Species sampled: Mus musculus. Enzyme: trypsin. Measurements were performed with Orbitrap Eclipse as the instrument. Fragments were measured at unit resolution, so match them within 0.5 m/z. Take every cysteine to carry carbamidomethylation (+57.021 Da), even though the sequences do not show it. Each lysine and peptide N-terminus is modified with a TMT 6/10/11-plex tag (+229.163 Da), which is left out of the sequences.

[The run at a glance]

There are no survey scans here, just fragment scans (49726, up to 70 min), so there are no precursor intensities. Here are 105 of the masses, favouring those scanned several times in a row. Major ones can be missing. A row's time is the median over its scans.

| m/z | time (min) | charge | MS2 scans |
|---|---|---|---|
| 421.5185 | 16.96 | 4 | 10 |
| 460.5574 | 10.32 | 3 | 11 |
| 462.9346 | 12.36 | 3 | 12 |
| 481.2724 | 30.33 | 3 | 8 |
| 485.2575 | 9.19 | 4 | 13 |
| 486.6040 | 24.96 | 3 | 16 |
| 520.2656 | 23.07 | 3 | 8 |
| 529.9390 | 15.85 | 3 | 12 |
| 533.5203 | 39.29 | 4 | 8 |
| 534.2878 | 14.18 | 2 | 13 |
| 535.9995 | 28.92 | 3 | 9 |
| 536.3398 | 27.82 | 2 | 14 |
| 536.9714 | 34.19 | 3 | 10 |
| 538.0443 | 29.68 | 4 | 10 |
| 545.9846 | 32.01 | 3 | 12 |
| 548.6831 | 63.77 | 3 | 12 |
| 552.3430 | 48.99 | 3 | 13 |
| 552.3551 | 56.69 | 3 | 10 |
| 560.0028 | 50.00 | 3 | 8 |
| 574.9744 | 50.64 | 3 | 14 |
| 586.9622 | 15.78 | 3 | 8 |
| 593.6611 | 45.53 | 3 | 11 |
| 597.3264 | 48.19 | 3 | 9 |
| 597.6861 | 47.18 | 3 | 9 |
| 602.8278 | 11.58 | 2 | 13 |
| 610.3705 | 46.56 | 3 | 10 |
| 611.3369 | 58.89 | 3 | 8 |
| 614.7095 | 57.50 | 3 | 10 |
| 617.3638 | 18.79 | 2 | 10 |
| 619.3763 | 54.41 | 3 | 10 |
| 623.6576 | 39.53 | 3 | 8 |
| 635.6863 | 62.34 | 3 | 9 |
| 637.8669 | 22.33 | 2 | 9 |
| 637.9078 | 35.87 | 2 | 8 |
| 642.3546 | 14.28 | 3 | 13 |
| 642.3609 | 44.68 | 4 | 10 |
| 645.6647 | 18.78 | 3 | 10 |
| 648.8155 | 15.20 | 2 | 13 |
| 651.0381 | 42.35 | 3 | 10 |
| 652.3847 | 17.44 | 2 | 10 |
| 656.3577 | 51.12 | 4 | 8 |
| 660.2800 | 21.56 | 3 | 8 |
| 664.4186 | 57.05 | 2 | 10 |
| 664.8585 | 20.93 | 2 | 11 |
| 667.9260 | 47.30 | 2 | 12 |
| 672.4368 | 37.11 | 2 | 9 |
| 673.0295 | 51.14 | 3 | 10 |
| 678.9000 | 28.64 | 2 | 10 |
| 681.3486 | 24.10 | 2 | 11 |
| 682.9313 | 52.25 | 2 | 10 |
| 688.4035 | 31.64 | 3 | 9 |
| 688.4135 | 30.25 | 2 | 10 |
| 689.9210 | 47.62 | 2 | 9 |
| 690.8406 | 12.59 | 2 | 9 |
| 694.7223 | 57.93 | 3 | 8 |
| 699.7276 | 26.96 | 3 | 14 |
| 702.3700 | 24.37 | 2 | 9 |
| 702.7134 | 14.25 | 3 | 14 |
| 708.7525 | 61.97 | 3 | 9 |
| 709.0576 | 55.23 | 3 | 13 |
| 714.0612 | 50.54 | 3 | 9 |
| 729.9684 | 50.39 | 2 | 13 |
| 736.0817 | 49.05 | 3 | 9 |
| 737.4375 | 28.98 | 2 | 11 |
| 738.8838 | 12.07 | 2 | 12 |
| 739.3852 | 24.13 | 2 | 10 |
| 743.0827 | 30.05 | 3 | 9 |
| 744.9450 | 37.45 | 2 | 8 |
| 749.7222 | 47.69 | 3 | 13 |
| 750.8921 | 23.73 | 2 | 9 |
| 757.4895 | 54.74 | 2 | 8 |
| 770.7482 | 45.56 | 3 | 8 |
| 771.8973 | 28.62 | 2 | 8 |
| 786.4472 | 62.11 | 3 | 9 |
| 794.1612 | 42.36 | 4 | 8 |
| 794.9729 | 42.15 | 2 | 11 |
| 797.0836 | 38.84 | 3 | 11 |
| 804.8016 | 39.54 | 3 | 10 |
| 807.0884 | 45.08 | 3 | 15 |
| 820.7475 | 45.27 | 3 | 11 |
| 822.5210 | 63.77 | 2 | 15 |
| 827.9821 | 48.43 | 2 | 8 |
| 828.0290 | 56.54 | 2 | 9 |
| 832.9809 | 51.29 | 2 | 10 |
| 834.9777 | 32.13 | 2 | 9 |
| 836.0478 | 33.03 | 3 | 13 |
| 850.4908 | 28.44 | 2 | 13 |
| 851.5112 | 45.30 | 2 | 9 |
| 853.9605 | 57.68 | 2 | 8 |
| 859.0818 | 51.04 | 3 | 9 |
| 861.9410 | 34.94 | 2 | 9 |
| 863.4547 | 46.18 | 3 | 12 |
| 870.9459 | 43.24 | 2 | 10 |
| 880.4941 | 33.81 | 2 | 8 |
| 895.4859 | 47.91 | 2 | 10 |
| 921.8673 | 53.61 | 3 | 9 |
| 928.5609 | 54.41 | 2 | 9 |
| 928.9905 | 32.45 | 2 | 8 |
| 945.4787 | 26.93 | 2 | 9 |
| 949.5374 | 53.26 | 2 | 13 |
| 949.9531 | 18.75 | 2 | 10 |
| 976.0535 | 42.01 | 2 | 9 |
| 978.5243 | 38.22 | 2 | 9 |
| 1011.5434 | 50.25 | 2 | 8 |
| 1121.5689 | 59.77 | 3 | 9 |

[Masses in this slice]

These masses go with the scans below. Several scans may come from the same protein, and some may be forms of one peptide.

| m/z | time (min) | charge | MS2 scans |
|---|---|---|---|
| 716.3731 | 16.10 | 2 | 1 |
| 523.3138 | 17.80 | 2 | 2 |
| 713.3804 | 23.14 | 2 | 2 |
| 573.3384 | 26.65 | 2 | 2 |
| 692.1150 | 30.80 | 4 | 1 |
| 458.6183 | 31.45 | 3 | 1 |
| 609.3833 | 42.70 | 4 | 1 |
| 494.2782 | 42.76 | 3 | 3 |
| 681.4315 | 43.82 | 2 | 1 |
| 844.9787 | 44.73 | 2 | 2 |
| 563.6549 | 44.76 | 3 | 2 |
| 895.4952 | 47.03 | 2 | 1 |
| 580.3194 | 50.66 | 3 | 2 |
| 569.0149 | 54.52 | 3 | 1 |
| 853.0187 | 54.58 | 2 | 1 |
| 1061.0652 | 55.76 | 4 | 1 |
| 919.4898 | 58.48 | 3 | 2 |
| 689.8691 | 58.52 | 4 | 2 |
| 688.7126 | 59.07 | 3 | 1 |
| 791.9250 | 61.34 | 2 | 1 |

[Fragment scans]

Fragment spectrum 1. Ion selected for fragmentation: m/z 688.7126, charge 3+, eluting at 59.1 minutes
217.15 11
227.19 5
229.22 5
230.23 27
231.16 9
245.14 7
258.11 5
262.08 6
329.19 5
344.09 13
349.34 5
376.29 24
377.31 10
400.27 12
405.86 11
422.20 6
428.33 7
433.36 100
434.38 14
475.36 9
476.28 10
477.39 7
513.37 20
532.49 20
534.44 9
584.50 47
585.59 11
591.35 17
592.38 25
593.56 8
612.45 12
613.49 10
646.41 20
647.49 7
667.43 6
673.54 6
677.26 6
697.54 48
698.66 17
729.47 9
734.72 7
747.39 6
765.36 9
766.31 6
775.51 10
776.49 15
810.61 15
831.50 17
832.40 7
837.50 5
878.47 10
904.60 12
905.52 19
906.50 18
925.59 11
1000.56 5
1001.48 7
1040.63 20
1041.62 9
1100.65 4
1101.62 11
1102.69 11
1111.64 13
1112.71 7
Best match: GIIAILDDACM[Oxidation]NVGK [0.99]
From: Unconventional myosin-Id (Myo1d, Q5SYD0)
Peak annotations:
y2(2+) 217.15
y1 376.29
b2 400.27
y2 433.36
y2 M+1 434.38
b3 513.37
y3 532.49
b4 584.50
b4 M+1 585.59
y4 646.41
y4 M+1 647.49
b5 697.54
b5 M+1 698.66
y5-H2O 775.51
y12(2+) or y5-NH3 776.49
b6 810.61
b7 925.59
b8 1040.63
b8 M+1 1041.62
b9 1111.64
b9 M+1 1112.71

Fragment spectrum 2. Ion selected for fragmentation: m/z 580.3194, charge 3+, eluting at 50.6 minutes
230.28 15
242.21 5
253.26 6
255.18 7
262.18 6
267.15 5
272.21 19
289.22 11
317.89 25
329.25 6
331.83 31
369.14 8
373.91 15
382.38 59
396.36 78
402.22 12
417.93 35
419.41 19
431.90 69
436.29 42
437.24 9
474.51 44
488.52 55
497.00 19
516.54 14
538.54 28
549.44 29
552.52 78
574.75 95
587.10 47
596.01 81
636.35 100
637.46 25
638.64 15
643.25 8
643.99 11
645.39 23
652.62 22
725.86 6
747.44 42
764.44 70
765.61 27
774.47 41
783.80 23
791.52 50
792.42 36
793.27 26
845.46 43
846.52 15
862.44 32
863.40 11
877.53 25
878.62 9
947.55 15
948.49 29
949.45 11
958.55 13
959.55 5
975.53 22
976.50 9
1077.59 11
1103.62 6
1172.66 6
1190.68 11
Best match: RFEEALQSIFNR [0.99]
From: Unconventional myosin-Id (Myo1d, Q5SYD0)
Peak annotations:
b2(2+) 267.15
y2-NH3 272.21
y2 289.22
b3(2+) 331.83
y6-H2O(2+) 373.91
b4(2+) 396.36
b5(2+) 431.90
y3 436.29
y3 M+1 437.24
b6(2+) 488.52
y4 549.44
b7(2+) 552.52
p-H2O(3+) 574.75
b8(2+) 596.01
y5 636.35
y5 M+1 637.46
b3-NH3 645.39
b9(2+) 652.62
b10(2+) 725.86
y6 764.44
y6 M+1 765.61
b4 791.52
b5-NH3 845.46
b5-NH3 M+1 846.52
b5 862.44
b5 M+1 863.40
y7 877.53
y7 M+1 878.62
y8 948.49
y8 M+1 949.45
b6 975.53
b6 M+1 976.50
y9 1077.59
b7 1103.62
b8-H2O 1172.66
b8 1190.68

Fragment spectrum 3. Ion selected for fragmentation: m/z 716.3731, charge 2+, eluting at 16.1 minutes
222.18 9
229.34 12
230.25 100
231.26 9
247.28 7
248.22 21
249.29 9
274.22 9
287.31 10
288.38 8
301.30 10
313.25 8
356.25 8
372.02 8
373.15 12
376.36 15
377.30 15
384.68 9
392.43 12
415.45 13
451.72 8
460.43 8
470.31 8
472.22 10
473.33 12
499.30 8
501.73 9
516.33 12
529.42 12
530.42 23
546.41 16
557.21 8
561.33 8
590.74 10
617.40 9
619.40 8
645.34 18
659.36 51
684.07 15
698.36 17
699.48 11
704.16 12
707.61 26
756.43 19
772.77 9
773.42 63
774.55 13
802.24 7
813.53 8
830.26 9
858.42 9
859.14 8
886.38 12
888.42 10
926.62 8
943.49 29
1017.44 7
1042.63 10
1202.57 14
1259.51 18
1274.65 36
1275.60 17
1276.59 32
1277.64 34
Best match: GQEDNIGVNTR [0.99]
From: TRPM8 channel-associated factor 2 (Tcaf2, Q921K8)
Peak annotations:
b1 287.31
a3 516.33
y5 546.41
b4 or y6 659.36
p-H2O(2+) 707.61
y7-NH3 or b5-NH3 756.43
y7 773.42
y7 M+1 774.55
b6 886.38
y8 888.42
b7-NH3 926.62
b7 943.49
y9 1017.44
b8 1042.63

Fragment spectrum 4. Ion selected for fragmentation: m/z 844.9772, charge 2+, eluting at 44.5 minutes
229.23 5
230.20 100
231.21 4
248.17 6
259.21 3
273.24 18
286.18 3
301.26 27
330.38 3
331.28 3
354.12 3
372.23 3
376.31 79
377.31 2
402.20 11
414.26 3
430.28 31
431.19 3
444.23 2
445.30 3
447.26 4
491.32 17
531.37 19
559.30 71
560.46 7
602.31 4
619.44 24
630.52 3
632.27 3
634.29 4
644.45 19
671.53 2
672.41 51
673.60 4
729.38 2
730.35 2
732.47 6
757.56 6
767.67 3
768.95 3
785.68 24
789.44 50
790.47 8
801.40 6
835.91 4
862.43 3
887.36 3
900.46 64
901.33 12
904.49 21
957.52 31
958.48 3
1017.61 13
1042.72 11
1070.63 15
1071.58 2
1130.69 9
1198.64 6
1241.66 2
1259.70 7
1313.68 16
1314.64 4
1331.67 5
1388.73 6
Best match: AEELLDGIQDK [0.99]
From: N-acetylneuraminate lyase (Npl, Q9DCJ9)
Peak annotations:
a1 273.24
b1 301.26
y1 376.31
y1 M+1 377.31
a2 402.20
b2 430.28
b2 M+1 431.19
y2 491.32
a3 531.37
b3 559.30
b3 M+1 560.46
y3-NH3 602.31
y3 619.44
y9(2+) 630.52
a4 644.45
b4 672.41
b4 M+1 673.60
y4 732.47
a5 757.56
b5 785.68
y5 789.44
y5 M+1 790.47
b6 900.46
b6 M+1 901.33
y6 904.49
b7 957.52
b7 M+1 958.48
y7 1017.61
a8 1042.72
b8 1070.63
b8 M+1 1071.58
y8 1130.69
b9 1198.64
y9-H2O 1241.66
y9 1259.70
b10 1313.68
b10 M+1 1314.64
y10 1388.73

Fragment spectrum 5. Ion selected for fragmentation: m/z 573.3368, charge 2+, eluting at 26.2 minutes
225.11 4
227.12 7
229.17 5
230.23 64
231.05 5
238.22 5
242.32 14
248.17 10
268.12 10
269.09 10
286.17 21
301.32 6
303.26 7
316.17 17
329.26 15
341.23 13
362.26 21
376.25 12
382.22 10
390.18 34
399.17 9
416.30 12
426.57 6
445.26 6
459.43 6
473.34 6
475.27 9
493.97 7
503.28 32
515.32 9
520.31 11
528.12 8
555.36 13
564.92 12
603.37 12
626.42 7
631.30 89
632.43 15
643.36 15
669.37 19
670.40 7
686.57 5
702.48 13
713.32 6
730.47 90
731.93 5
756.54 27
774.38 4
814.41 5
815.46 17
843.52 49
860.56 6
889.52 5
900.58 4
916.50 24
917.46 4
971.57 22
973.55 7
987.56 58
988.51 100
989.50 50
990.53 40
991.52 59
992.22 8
Best match: CLQVLQR [0.99]
From: Thiamine pyrophosphokinase 1 (Tpk1, Q9R0M5)
Peak annotations:
y2-NH3 286.17
y2 303.26
a1 362.26
b1 390.18
y3-NH3 399.17
y3 416.30
a2 475.27
b2 503.28
y4 515.32
a3 603.37
y5-NH3 626.42
b3 631.30
b3 M+1 632.43
y5 643.36
b4-NH3 713.32
b4 730.47
y6 756.54
a5 815.46
b5 843.52
b6 971.57

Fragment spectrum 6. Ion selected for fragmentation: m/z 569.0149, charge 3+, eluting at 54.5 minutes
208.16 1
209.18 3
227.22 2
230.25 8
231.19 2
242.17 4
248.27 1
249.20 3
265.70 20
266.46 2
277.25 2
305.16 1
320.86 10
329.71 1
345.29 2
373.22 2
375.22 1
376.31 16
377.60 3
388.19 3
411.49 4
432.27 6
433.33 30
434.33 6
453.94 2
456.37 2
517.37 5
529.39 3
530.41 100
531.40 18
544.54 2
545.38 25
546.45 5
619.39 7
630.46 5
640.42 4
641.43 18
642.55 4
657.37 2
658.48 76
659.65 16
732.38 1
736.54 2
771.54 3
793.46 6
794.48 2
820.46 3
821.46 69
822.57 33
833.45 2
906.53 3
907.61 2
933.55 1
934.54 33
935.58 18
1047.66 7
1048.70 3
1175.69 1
Best match: DSLIYLLQPGK [0.99]
From: Thiamine pyrophosphokinase 1 (Tpk1, Q9R0M5)
Peak annotations:
y3(2+) 265.70
y4-H2O(2+) or b4-H2O(2+) 320.86
b1 345.29
y1 376.31
b5(2+) 411.49
b2 432.27
y2 433.33
y2 M+1 434.33
a3 517.37
y3 530.41
y3 M+1 531.40
b3 545.38
b3 M+1 546.45
a4 630.46
y4-NH3 641.43
y4-NH3 M+1 642.55
y4 or b4 658.48
y5 771.54
b5 821.46
b5 M+1 822.57
b6 934.54
b6 M+1 935.58
b8 1175.69

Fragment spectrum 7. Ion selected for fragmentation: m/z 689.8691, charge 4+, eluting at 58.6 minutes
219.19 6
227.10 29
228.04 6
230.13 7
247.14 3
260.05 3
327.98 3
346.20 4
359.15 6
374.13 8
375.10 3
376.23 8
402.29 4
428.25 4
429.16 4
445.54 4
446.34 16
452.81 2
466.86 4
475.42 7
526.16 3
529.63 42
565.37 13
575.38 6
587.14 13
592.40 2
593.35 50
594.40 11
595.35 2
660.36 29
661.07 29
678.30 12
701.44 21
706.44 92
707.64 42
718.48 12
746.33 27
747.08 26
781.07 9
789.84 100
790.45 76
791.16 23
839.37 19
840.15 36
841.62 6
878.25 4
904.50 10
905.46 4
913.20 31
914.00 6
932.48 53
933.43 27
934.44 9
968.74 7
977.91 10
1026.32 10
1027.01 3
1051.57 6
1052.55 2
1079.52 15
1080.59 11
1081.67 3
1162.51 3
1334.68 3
Best match: ESFLPEFVSGDFDSIRPEVK [0.99]
From: Thiamine pyrophosphokinase 1 (Tpk1, Q9R0M5)
Peak annotations:
b1 359.15
y1 376.23
b2-H2O 428.25
b2 446.34
y2 475.42
y7(2+) 529.63
a3 565.37
b3-H2O 575.38
y8(2+) 587.14
b3 593.35
b3 M+1 594.40
y9(2+) 660.36
y4 701.44
b4 706.44
y11(2+) 746.33
y12-H2O(2+) 781.07
y12(2+) 789.84
y13(2+) 839.37
y14(2+) 913.20
b6 932.48
b6 M+1 933.43
y15(2+) 977.91
y16(2+) 1026.32
a7 1051.57
b7 1079.52
b7 M+1 1080.59

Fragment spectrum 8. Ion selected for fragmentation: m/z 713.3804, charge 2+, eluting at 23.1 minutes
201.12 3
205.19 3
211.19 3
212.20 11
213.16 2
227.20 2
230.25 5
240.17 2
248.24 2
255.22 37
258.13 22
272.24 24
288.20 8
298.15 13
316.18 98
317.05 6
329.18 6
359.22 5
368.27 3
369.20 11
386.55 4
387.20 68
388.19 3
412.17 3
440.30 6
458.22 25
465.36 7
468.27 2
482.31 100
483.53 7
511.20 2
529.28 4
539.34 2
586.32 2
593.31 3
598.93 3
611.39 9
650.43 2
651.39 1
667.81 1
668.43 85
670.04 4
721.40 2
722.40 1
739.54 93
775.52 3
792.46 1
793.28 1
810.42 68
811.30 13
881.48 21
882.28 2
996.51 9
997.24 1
Best match: unidentified

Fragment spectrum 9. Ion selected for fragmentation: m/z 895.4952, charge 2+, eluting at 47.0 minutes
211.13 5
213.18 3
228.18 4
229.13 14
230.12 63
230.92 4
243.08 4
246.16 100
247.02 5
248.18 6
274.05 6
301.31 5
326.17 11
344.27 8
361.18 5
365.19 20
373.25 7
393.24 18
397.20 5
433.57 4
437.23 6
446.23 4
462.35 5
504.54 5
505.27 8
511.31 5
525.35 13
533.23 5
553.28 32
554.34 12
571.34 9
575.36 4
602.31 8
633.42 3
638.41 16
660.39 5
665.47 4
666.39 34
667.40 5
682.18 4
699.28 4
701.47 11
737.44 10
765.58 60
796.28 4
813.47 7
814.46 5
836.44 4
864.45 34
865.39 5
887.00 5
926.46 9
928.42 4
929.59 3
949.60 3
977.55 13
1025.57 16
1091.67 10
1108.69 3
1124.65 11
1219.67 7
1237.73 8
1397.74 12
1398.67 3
Best match: YCLVVLNQPLDAR [0.99]
From: Thiamine pyrophosphokinase 1 (Tpk1, Q9R0M5)
Peak annotations:
y2-H2O 228.18
y2-NH3 229.13
y2 246.16
y3 361.18
a1 365.19
b1 393.24
a2 525.35
b2 553.28
y5 571.34
a3 638.41
b3 666.39
b3 M+1 667.40
a4 737.44
b4 765.58
y7 813.47
a5 836.44
b5 864.45
b5 M+1 865.39
y8 926.46
a6 949.60
b6 977.55
y9 1025.57
b7 1091.67
y10 1124.65
b8 1219.67
y11 1237.73
y12 1397.74
y12 M+1 1398.67

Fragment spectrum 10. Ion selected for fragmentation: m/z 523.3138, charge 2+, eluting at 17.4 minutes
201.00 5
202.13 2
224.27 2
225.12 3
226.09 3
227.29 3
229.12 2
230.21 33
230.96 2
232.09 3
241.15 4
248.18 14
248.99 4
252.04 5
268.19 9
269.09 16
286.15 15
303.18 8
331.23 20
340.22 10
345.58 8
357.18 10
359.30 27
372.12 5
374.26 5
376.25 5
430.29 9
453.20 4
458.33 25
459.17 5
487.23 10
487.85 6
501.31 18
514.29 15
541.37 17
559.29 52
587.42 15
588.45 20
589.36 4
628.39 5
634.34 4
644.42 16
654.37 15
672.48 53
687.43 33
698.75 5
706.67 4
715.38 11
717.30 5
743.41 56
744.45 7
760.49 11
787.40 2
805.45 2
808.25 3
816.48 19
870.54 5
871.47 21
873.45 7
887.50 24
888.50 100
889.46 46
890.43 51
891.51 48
Best match: EVTLAQR [0.99]
From: Supervillin (Svil, Q8K4L3)
Peak annotations:
y2 303.18
a1 331.23
y3-NH3 357.18
b1 359.30
y3 374.26
a2 430.29
b2 458.33
b2 M+1 459.17
y4 487.23
p-H2O(2+) 514.29
b3-H2O 541.37
b3 559.29
y5 588.45
y5 M+1 589.36
a4 644.42
b4-H2O 654.37
b4 672.48
y6 687.43
b5 743.41
b5 M+1 744.45
b6 871.47

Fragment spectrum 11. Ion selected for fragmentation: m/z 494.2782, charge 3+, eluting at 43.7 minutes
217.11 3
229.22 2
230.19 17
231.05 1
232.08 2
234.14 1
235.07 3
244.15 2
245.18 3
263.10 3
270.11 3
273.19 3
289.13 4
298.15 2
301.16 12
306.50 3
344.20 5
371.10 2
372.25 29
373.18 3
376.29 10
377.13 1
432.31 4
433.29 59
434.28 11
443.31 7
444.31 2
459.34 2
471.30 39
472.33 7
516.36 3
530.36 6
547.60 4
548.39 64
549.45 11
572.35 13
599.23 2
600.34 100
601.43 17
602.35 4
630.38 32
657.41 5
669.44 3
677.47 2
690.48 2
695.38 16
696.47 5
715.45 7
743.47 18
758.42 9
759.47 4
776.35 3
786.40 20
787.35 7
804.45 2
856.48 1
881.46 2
Best match: AAVEWFDGK [0.98]
From: RNA-binding protein EWS (Ewsr1, Q61545)
Peak annotations:
y2(2+) 217.11
a1 273.19
b1 301.16
a2 344.20
b2 372.25
b2 M+1 373.18
y1 376.29
y1 M+1 377.13
y2 433.29
y2 M+1 434.28
a3 443.31
b3 471.30
b3 M+1 472.33
y3-H2O 530.36
y3 548.39
y3 M+1 549.45
a4 572.35
b4 600.34
b4 M+1 601.43
y4 695.38
y4 M+1 696.47
a5 758.42
b5 786.40
b5 M+1 787.35
y5 881.46

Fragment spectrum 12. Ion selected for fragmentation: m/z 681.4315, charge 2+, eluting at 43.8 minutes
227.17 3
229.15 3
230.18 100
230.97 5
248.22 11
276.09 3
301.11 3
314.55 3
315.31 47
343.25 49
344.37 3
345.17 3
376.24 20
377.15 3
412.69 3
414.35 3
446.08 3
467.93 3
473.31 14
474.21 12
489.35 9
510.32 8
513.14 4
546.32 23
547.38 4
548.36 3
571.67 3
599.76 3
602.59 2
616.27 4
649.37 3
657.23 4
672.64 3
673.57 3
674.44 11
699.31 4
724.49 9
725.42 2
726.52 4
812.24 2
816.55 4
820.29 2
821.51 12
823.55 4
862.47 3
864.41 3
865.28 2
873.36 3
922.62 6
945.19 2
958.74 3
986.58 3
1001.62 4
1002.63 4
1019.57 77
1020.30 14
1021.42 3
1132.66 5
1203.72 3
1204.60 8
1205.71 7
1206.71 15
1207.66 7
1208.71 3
Best match: IPTFQGLK [0.99]
From: N-acetylneuraminate lyase (Npl, Q9DCJ9)
Peak annotations:
a1 315.31
b1 343.25
y1 376.24
y1 M+1 377.15
y2 489.35
y7(2+) 510.32
y3 546.32
y3 M+1 547.38
y4 674.44
b5 816.55
y5 821.51
y6 922.62
b7 986.58
y7-H2O 1001.62
y7-NH3 1002.63
y7 1019.57

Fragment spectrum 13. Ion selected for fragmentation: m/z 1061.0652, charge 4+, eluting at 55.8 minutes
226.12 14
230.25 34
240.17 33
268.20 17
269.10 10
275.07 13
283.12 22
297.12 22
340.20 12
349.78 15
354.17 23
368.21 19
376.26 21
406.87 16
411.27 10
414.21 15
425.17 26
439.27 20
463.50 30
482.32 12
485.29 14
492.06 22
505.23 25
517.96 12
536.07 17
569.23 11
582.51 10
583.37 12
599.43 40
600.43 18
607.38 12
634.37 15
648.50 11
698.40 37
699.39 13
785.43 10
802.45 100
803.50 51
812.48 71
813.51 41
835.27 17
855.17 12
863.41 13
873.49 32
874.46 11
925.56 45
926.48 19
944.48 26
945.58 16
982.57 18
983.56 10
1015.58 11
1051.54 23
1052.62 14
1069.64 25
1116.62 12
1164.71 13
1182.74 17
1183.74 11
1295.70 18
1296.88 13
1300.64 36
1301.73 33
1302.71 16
Best match: M[Oxidation]LLPLLGACAVIGPFQGPEWEPVRGLLSQDQSCK [0.60]; alternatively something unlisted [0.40]
From: RIKEN cDNA 4930407I10 gene (4930407I10Rik, D3Z5T8), if the peptide is right
Peak annotations:
y1 376.26
y20(2+) 1295.70

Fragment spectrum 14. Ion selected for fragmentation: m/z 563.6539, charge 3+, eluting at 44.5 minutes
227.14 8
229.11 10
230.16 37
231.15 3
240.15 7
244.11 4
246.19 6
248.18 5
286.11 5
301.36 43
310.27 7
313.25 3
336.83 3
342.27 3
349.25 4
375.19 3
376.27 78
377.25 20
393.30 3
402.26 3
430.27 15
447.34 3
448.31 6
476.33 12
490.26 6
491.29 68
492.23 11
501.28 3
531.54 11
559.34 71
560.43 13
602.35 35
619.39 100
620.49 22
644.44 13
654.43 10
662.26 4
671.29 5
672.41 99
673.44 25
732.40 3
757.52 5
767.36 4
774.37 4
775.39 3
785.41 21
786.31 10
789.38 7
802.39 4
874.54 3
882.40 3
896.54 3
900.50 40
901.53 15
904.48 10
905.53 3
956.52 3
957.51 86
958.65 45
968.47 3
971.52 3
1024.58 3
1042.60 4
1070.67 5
Same neutral mass as scan 4, in a different charge state and at about the same time. The peaks in common include that scan's b6, b7, b8, y1, y2, y3, y4 and y6.
Best match: AEELLDGIQDK [0.99]
From: N-acetylneuraminate lyase (Npl, Q9DCJ9)
Peak annotations:
y2(2+) 246.19
b1 301.36
y3(2+) 310.27
y1 376.27
y1 M+1 377.25
b5(2+) 393.30
a2 402.26
b2 430.27
y2 491.29
y2 M+1 492.23
b3 559.34
b3 M+1 560.43
y3-NH3 602.35
y3 619.39
y3 M+1 620.49
a4 644.44
b4-H2O 654.43
b4 672.41
b4 M+1 673.44
y4 732.40
b5 785.41
b5 M+1 786.31
b6 900.50
b6 M+1 901.53
y6 904.48
y6 M+1 905.53
b7 957.51
b7 M+1 958.65
b8 1070.67

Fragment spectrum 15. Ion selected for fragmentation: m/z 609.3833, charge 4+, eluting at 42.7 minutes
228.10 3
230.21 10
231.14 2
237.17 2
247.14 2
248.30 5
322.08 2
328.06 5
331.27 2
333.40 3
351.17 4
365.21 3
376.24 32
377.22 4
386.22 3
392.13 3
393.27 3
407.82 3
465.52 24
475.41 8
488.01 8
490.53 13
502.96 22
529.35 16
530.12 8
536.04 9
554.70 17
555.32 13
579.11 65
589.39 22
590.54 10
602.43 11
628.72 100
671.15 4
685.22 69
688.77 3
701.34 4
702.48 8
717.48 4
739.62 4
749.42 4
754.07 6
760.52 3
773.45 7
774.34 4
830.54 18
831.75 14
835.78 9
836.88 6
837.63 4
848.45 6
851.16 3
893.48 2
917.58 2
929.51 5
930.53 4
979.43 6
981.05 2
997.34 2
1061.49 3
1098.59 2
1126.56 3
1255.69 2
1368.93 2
Best match: NKLDQVVIHVGALNVK [0.99]
From: N-acetylneuraminate lyase (Npl, Q9DCJ9)
Peak annotations:
y1 376.24
y1 M+1 377.22
b3(2+) 407.82
b4(2+) or y7(2+) 465.52
y2 475.41
y12(3+) or b9(3+) 502.96
b5(2+) 529.35
b10(3+) 536.04
b11(3+) 554.70
b6(2+) or y14(3+) 579.11
y3 589.39
b7(2+) 628.72
b8(2+) 685.22
b2 701.34
y4 702.48
y5 773.45
y5 M+1 774.34
y6 830.54
b7 1255.69
b8 1368.93

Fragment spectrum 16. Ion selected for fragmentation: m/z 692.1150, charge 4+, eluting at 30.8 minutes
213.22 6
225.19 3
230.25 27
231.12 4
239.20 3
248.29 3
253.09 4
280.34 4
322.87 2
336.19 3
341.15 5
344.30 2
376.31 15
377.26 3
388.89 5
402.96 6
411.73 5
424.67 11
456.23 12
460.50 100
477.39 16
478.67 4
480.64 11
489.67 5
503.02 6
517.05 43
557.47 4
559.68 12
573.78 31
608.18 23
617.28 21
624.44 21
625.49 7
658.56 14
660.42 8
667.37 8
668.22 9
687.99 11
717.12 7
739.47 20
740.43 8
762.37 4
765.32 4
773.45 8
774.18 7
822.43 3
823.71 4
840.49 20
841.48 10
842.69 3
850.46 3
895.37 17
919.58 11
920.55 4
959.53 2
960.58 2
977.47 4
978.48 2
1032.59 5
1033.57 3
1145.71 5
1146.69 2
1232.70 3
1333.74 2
Best match: KGCDLISTPDQDHTDFTK [0.99]
From: Thiamine pyrophosphokinase 1 (Tpk1, Q9R0M5)
Peak annotations:
y2(2+) 239.20
b2(2+) 322.87
y1 376.31
y1 M+1 377.26
b3(2+) 402.96
b4(2+) 460.50
y2 477.39
b5(2+) 517.05
b6(2+) 573.78
b7(2+) 617.28
y3 624.44
y3 M+1 625.49
b8-H2O(2+) 658.56
y9(2+) 668.22
p-H2O(4+) 687.99
y10(2+) 717.12
y4 739.47
y4 M+1 740.43
b10(2+) 773.45
y5-H2O 822.43
y5 840.49
y5 M+1 841.48
b12(2+) 895.37
b4 919.58
b4 M+1 920.55
y6-H2O 959.53
y6 977.47
y6 M+1 978.48
b5 1032.59
b5 M+1 1033.57
b6 1145.71
b6 M+1 1146.69
b7 1232.70
b8 1333.74

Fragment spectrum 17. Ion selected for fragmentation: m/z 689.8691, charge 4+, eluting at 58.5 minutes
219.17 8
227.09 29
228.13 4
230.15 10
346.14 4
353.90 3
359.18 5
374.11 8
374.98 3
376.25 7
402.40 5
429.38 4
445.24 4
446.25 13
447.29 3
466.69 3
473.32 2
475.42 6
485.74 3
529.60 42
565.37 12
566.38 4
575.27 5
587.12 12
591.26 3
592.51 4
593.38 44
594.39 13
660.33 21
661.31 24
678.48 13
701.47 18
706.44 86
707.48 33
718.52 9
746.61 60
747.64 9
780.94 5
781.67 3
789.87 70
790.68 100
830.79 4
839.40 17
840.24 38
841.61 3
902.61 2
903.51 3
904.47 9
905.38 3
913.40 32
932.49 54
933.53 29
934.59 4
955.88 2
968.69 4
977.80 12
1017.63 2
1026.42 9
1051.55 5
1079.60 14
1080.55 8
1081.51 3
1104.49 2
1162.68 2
Same precursor as scan 7 and at about the same time. Recurring here: that scan's y8(2+), y9(2+), y11(2+), y12(2+), y13(2+), y14(2+), y15(2+) and y16(2+).
Best match: ESFLPEFVSGDFDSIRPEVK [0.99]
From: Thiamine pyrophosphokinase 1 (Tpk1, Q9R0M5)
Peak annotations:
y1 376.25
b2 446.25
b2 M+1 447.29
y2 475.42
y7(2+) 529.60
a3 565.37
b3-H2O 575.27
y8(2+) 587.12
b3 593.38
b3 M+1 594.39
y9(2+) 660.33
y4 701.47
b4 706.44
b4 M+1 707.48
y11(2+) 746.61
y12-H2O(2+) 780.94
y12(2+) 789.87
y13(2+) 839.40
b13-H2O(2+) 841.61
y14(2+) 913.40
b6 932.49
b6 M+1 933.53
y15(2+) 977.80
y16(2+) 1026.42
a7 1051.55
b7 1079.60
b7 M+1 1080.55

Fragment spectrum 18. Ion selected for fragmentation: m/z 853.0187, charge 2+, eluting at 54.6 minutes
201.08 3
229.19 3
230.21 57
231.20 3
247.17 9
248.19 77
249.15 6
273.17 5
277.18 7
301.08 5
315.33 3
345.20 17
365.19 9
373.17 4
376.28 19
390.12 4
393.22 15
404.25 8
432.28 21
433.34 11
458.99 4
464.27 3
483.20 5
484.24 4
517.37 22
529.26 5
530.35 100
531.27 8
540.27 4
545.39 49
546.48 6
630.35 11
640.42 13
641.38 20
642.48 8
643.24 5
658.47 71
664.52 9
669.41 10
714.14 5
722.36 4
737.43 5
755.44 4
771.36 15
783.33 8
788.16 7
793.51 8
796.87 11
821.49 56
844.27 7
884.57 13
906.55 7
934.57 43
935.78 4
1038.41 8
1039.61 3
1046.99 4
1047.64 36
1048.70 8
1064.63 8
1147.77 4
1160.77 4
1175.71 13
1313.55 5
The same neutral mass as scan 6, in a different charge state and at about the same time. The peaks in common include that scan's b3, b5, b6, b8, y1, y2, y3 and y5.
Best match: DSLIYLLQPGK [0.99]
From: Thiamine pyrophosphokinase 1 (Tpk1, Q9R0M5)
Peak annotations:
b1 345.20
y1 376.28
a2 404.25
b2 432.28
y2 433.34
a3 517.37
y3 530.35
y3 M+1 531.27
b3 545.39
b3 M+1 546.48
a4 630.35
b4-H2O or y4-H2O 640.42
y4-NH3 or b4-NH3 641.38
y4 or b4 658.47
y5 771.36
a5 793.51
b5 821.49
y6 884.57
a6 906.55
b6 934.57
y7 1047.64
y7 M+1 1048.70
a8 1147.77
y8 1160.77
b8 1175.71

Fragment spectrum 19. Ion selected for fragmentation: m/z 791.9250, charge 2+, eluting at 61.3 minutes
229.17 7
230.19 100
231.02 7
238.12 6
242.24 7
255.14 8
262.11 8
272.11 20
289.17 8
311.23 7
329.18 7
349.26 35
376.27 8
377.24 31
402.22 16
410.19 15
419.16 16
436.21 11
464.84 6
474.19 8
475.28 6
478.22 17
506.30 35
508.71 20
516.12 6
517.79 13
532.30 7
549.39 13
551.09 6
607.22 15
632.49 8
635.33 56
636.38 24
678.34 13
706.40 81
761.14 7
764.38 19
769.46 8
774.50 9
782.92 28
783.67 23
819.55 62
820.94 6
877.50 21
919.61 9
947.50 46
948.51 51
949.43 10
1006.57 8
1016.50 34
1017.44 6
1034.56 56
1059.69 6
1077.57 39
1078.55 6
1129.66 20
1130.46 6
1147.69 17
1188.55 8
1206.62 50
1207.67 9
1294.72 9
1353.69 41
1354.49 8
Compared with scan 2, the neutral mass is about 156.10 Da lighter. Shared peaks include scan 2's y2, y3, y4, y5, y6, y7, y8 and y9. Shifted by that mass: scan 2's b4 to 635.33 (b3 here), b5 to 706.40 (b4 here), b6 to 819.55 (b5 here), b7 to 947.50 (b6 here), b8 to 1034.56 (b7 here).
Best match: FEEALQSIFNR [0.99]
From: Unconventional myosin-Id (Myo1d, Q5SYD0)
Peak annotations:
y2-NH3 272.11
y2 289.17
a1 349.26
b1 377.24
y3-NH3 419.16
y3 436.21
a2 478.22
b2 506.30
y4-NH3 532.30
y4 549.39
a3 607.22
b3 635.33
y5 636.38
a4 678.34
b4 706.40
y6 764.38
p-H2O(2+) 782.92
b5 819.55
y7 877.50
b6 947.50
y8 948.51
y8 M+1 949.43
a7 1006.57
b7-H2O 1016.50
b7 1034.56
y9-H2O 1059.69
y9 1077.57
y9 M+1 1078.55
b8-H2O 1129.66
b8-H2O M+1 1130.46
b8 1147.69
y10-H2O 1188.55
y10 1206.62
y10 M+1 1207.67
b9 1294.72

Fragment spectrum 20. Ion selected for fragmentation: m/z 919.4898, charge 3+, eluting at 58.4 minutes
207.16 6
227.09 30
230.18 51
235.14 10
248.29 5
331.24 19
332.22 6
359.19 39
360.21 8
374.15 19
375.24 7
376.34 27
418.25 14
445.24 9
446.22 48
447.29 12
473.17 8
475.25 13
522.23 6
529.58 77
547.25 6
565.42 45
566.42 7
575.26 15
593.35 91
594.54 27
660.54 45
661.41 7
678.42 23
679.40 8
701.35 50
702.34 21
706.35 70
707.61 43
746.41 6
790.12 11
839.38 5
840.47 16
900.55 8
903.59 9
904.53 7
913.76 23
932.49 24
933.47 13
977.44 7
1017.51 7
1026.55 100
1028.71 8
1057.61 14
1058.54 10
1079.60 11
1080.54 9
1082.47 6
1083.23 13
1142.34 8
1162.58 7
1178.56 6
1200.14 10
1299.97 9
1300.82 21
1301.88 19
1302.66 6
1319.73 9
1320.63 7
The same neutral mass as scan 7, at another charge and at about the same time. The peaks in common include that scan's y1, y2, y4, y7(2+), y9(2+), y11(2+), y12(2+) and y15(2+).
Best match: ESFLPEFVSGDFDSIRPEVK [0.99]
From: Thiamine pyrophosphokinase 1 (Tpk1, Q9R0M5)
Peak annotations:
a1 331.24
b1 359.19
b1 M+1 360.21
y1 376.34
a2 418.25
b2 446.22
b2 M+1 447.29
y2 475.25
y7(2+) 529.58
a3 565.42
b3-H2O 575.26
b3 593.35
b3 M+1 594.54
y9(2+) 660.54
y4 701.35
y4 M+1 702.34
b4 706.35
y11(2+) 746.41
y12(2+) 790.12
y5-NH3 840.47
p-H2O(3+) 913.76
b6 932.49
b6 M+1 933.47
y15(2+) 977.44
b16(2+) 1028.71
y7 1057.61
y7 M+1 1058.54
b7 1079.60
b7 M+1 1080.54
y17(2+) 1082.47
b8 1178.56
y9 1319.73
y9 M+1 1320.63

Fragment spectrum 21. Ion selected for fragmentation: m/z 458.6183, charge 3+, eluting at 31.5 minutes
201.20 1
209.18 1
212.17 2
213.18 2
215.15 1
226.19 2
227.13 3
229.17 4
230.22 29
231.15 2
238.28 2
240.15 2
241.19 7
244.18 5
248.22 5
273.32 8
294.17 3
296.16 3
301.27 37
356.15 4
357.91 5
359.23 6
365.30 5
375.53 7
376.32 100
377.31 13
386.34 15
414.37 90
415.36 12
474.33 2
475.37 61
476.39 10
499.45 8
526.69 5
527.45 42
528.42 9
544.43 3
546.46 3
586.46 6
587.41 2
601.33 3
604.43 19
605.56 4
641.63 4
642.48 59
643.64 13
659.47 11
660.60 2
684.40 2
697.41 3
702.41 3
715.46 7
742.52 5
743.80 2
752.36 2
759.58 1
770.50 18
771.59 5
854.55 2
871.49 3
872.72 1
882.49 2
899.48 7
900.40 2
Best match: ALIDQEVK [0.90]; alternatively QEVELGLK [0.05]
The fragments do not clearly separate these candidates.
From: Acyl-protein thioesterase 1 (Lypla1, P97823)
Peak annotations for the first candidate:
a1 273.32
b1 301.27
y1 376.32
y1 M+1 377.31
a2 386.34
b2 414.37
b2 M+1 415.36
y2 475.37
y2 M+1 476.39
a3 499.45
b3 527.45
b3 M+1 528.42
y3-H2O 586.46
y3-H2O M+1 587.41
y3 604.43
y3 M+1 605.56
b4 642.48
b4 M+1 643.64
y4-NH3 715.46
b5 770.50
b5 M+1 771.59
b6 899.48
b6 M+1 900.40

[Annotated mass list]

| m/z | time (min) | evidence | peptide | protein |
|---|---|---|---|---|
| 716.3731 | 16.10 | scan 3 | GQEDNIGVNTR | Tcaf2 |
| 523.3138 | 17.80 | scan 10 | EVTLAQR | Svil |
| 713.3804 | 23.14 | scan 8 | no label | - |
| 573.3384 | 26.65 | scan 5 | CLQVLQR | Tpk1 |
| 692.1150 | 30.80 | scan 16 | KGCDLISTPDQDHTDFTK | Tpk1 |
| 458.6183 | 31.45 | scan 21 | ALIDQEVK | Lypla1 |
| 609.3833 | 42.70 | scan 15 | NKLDQVVIHVGALNVK | Npl |
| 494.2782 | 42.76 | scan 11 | AAVEWFDGK | Ewsr1 |
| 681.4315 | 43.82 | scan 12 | IPTFQGLK | Npl |
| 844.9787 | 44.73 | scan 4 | AEELLDGIQDK | Npl |
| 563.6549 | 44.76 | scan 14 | AEELLDGIQDK | Npl |
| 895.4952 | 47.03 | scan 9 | YCLVVLNQPLDAR | Tpk1 |
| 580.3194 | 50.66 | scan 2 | RFEEALQSIFNR | Myo1d |
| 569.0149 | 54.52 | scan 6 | DSLIYLLQPGK | Tpk1 |
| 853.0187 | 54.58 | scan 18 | DSLIYLLQPGK | Tpk1 |
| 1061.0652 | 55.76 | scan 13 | M[Oxidation]LLPLLGACAVIGPFQGPEWEPVRGLLSQDQSCK (uncertain) | RIKEN cDNA 4930407I10 gene (D3Z5T8), if the peptide is right |
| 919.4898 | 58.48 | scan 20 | ESFLPEFVSGDFDSIRPEVK | Tpk1 |
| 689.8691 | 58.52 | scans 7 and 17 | ESFLPEFVSGDFDSIRPEVK | Tpk1 |
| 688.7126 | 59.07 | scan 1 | GIIAILDDACM[Oxidation]NVGK | Myo1d |
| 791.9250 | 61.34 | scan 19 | FEEALQSIFNR | Myo1d |

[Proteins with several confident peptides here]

- Scans 1, 2 and 19: 3 peptides of Unconventional myosin-Id (Myo1d, Q5SYD0). These scans cover residues 451-465 and 771-782 of its 1006 residues.
- Scans 4, 12, 14 and 15: 3 peptides of N-acetylneuraminate lyase (Npl, Q9DCJ9). These scans cover residues 76-91 and 155-173 of its 320 residues.
- Scans 5, 6, 7, 9, 16, 17, 18 and 20: 5 peptides of Thiamine pyrophosphokinase 1 (Tpk1, Q9R0M5). These scans cover residues 19-31, 61-80, 86-110 and 159-169 of its 243 residues.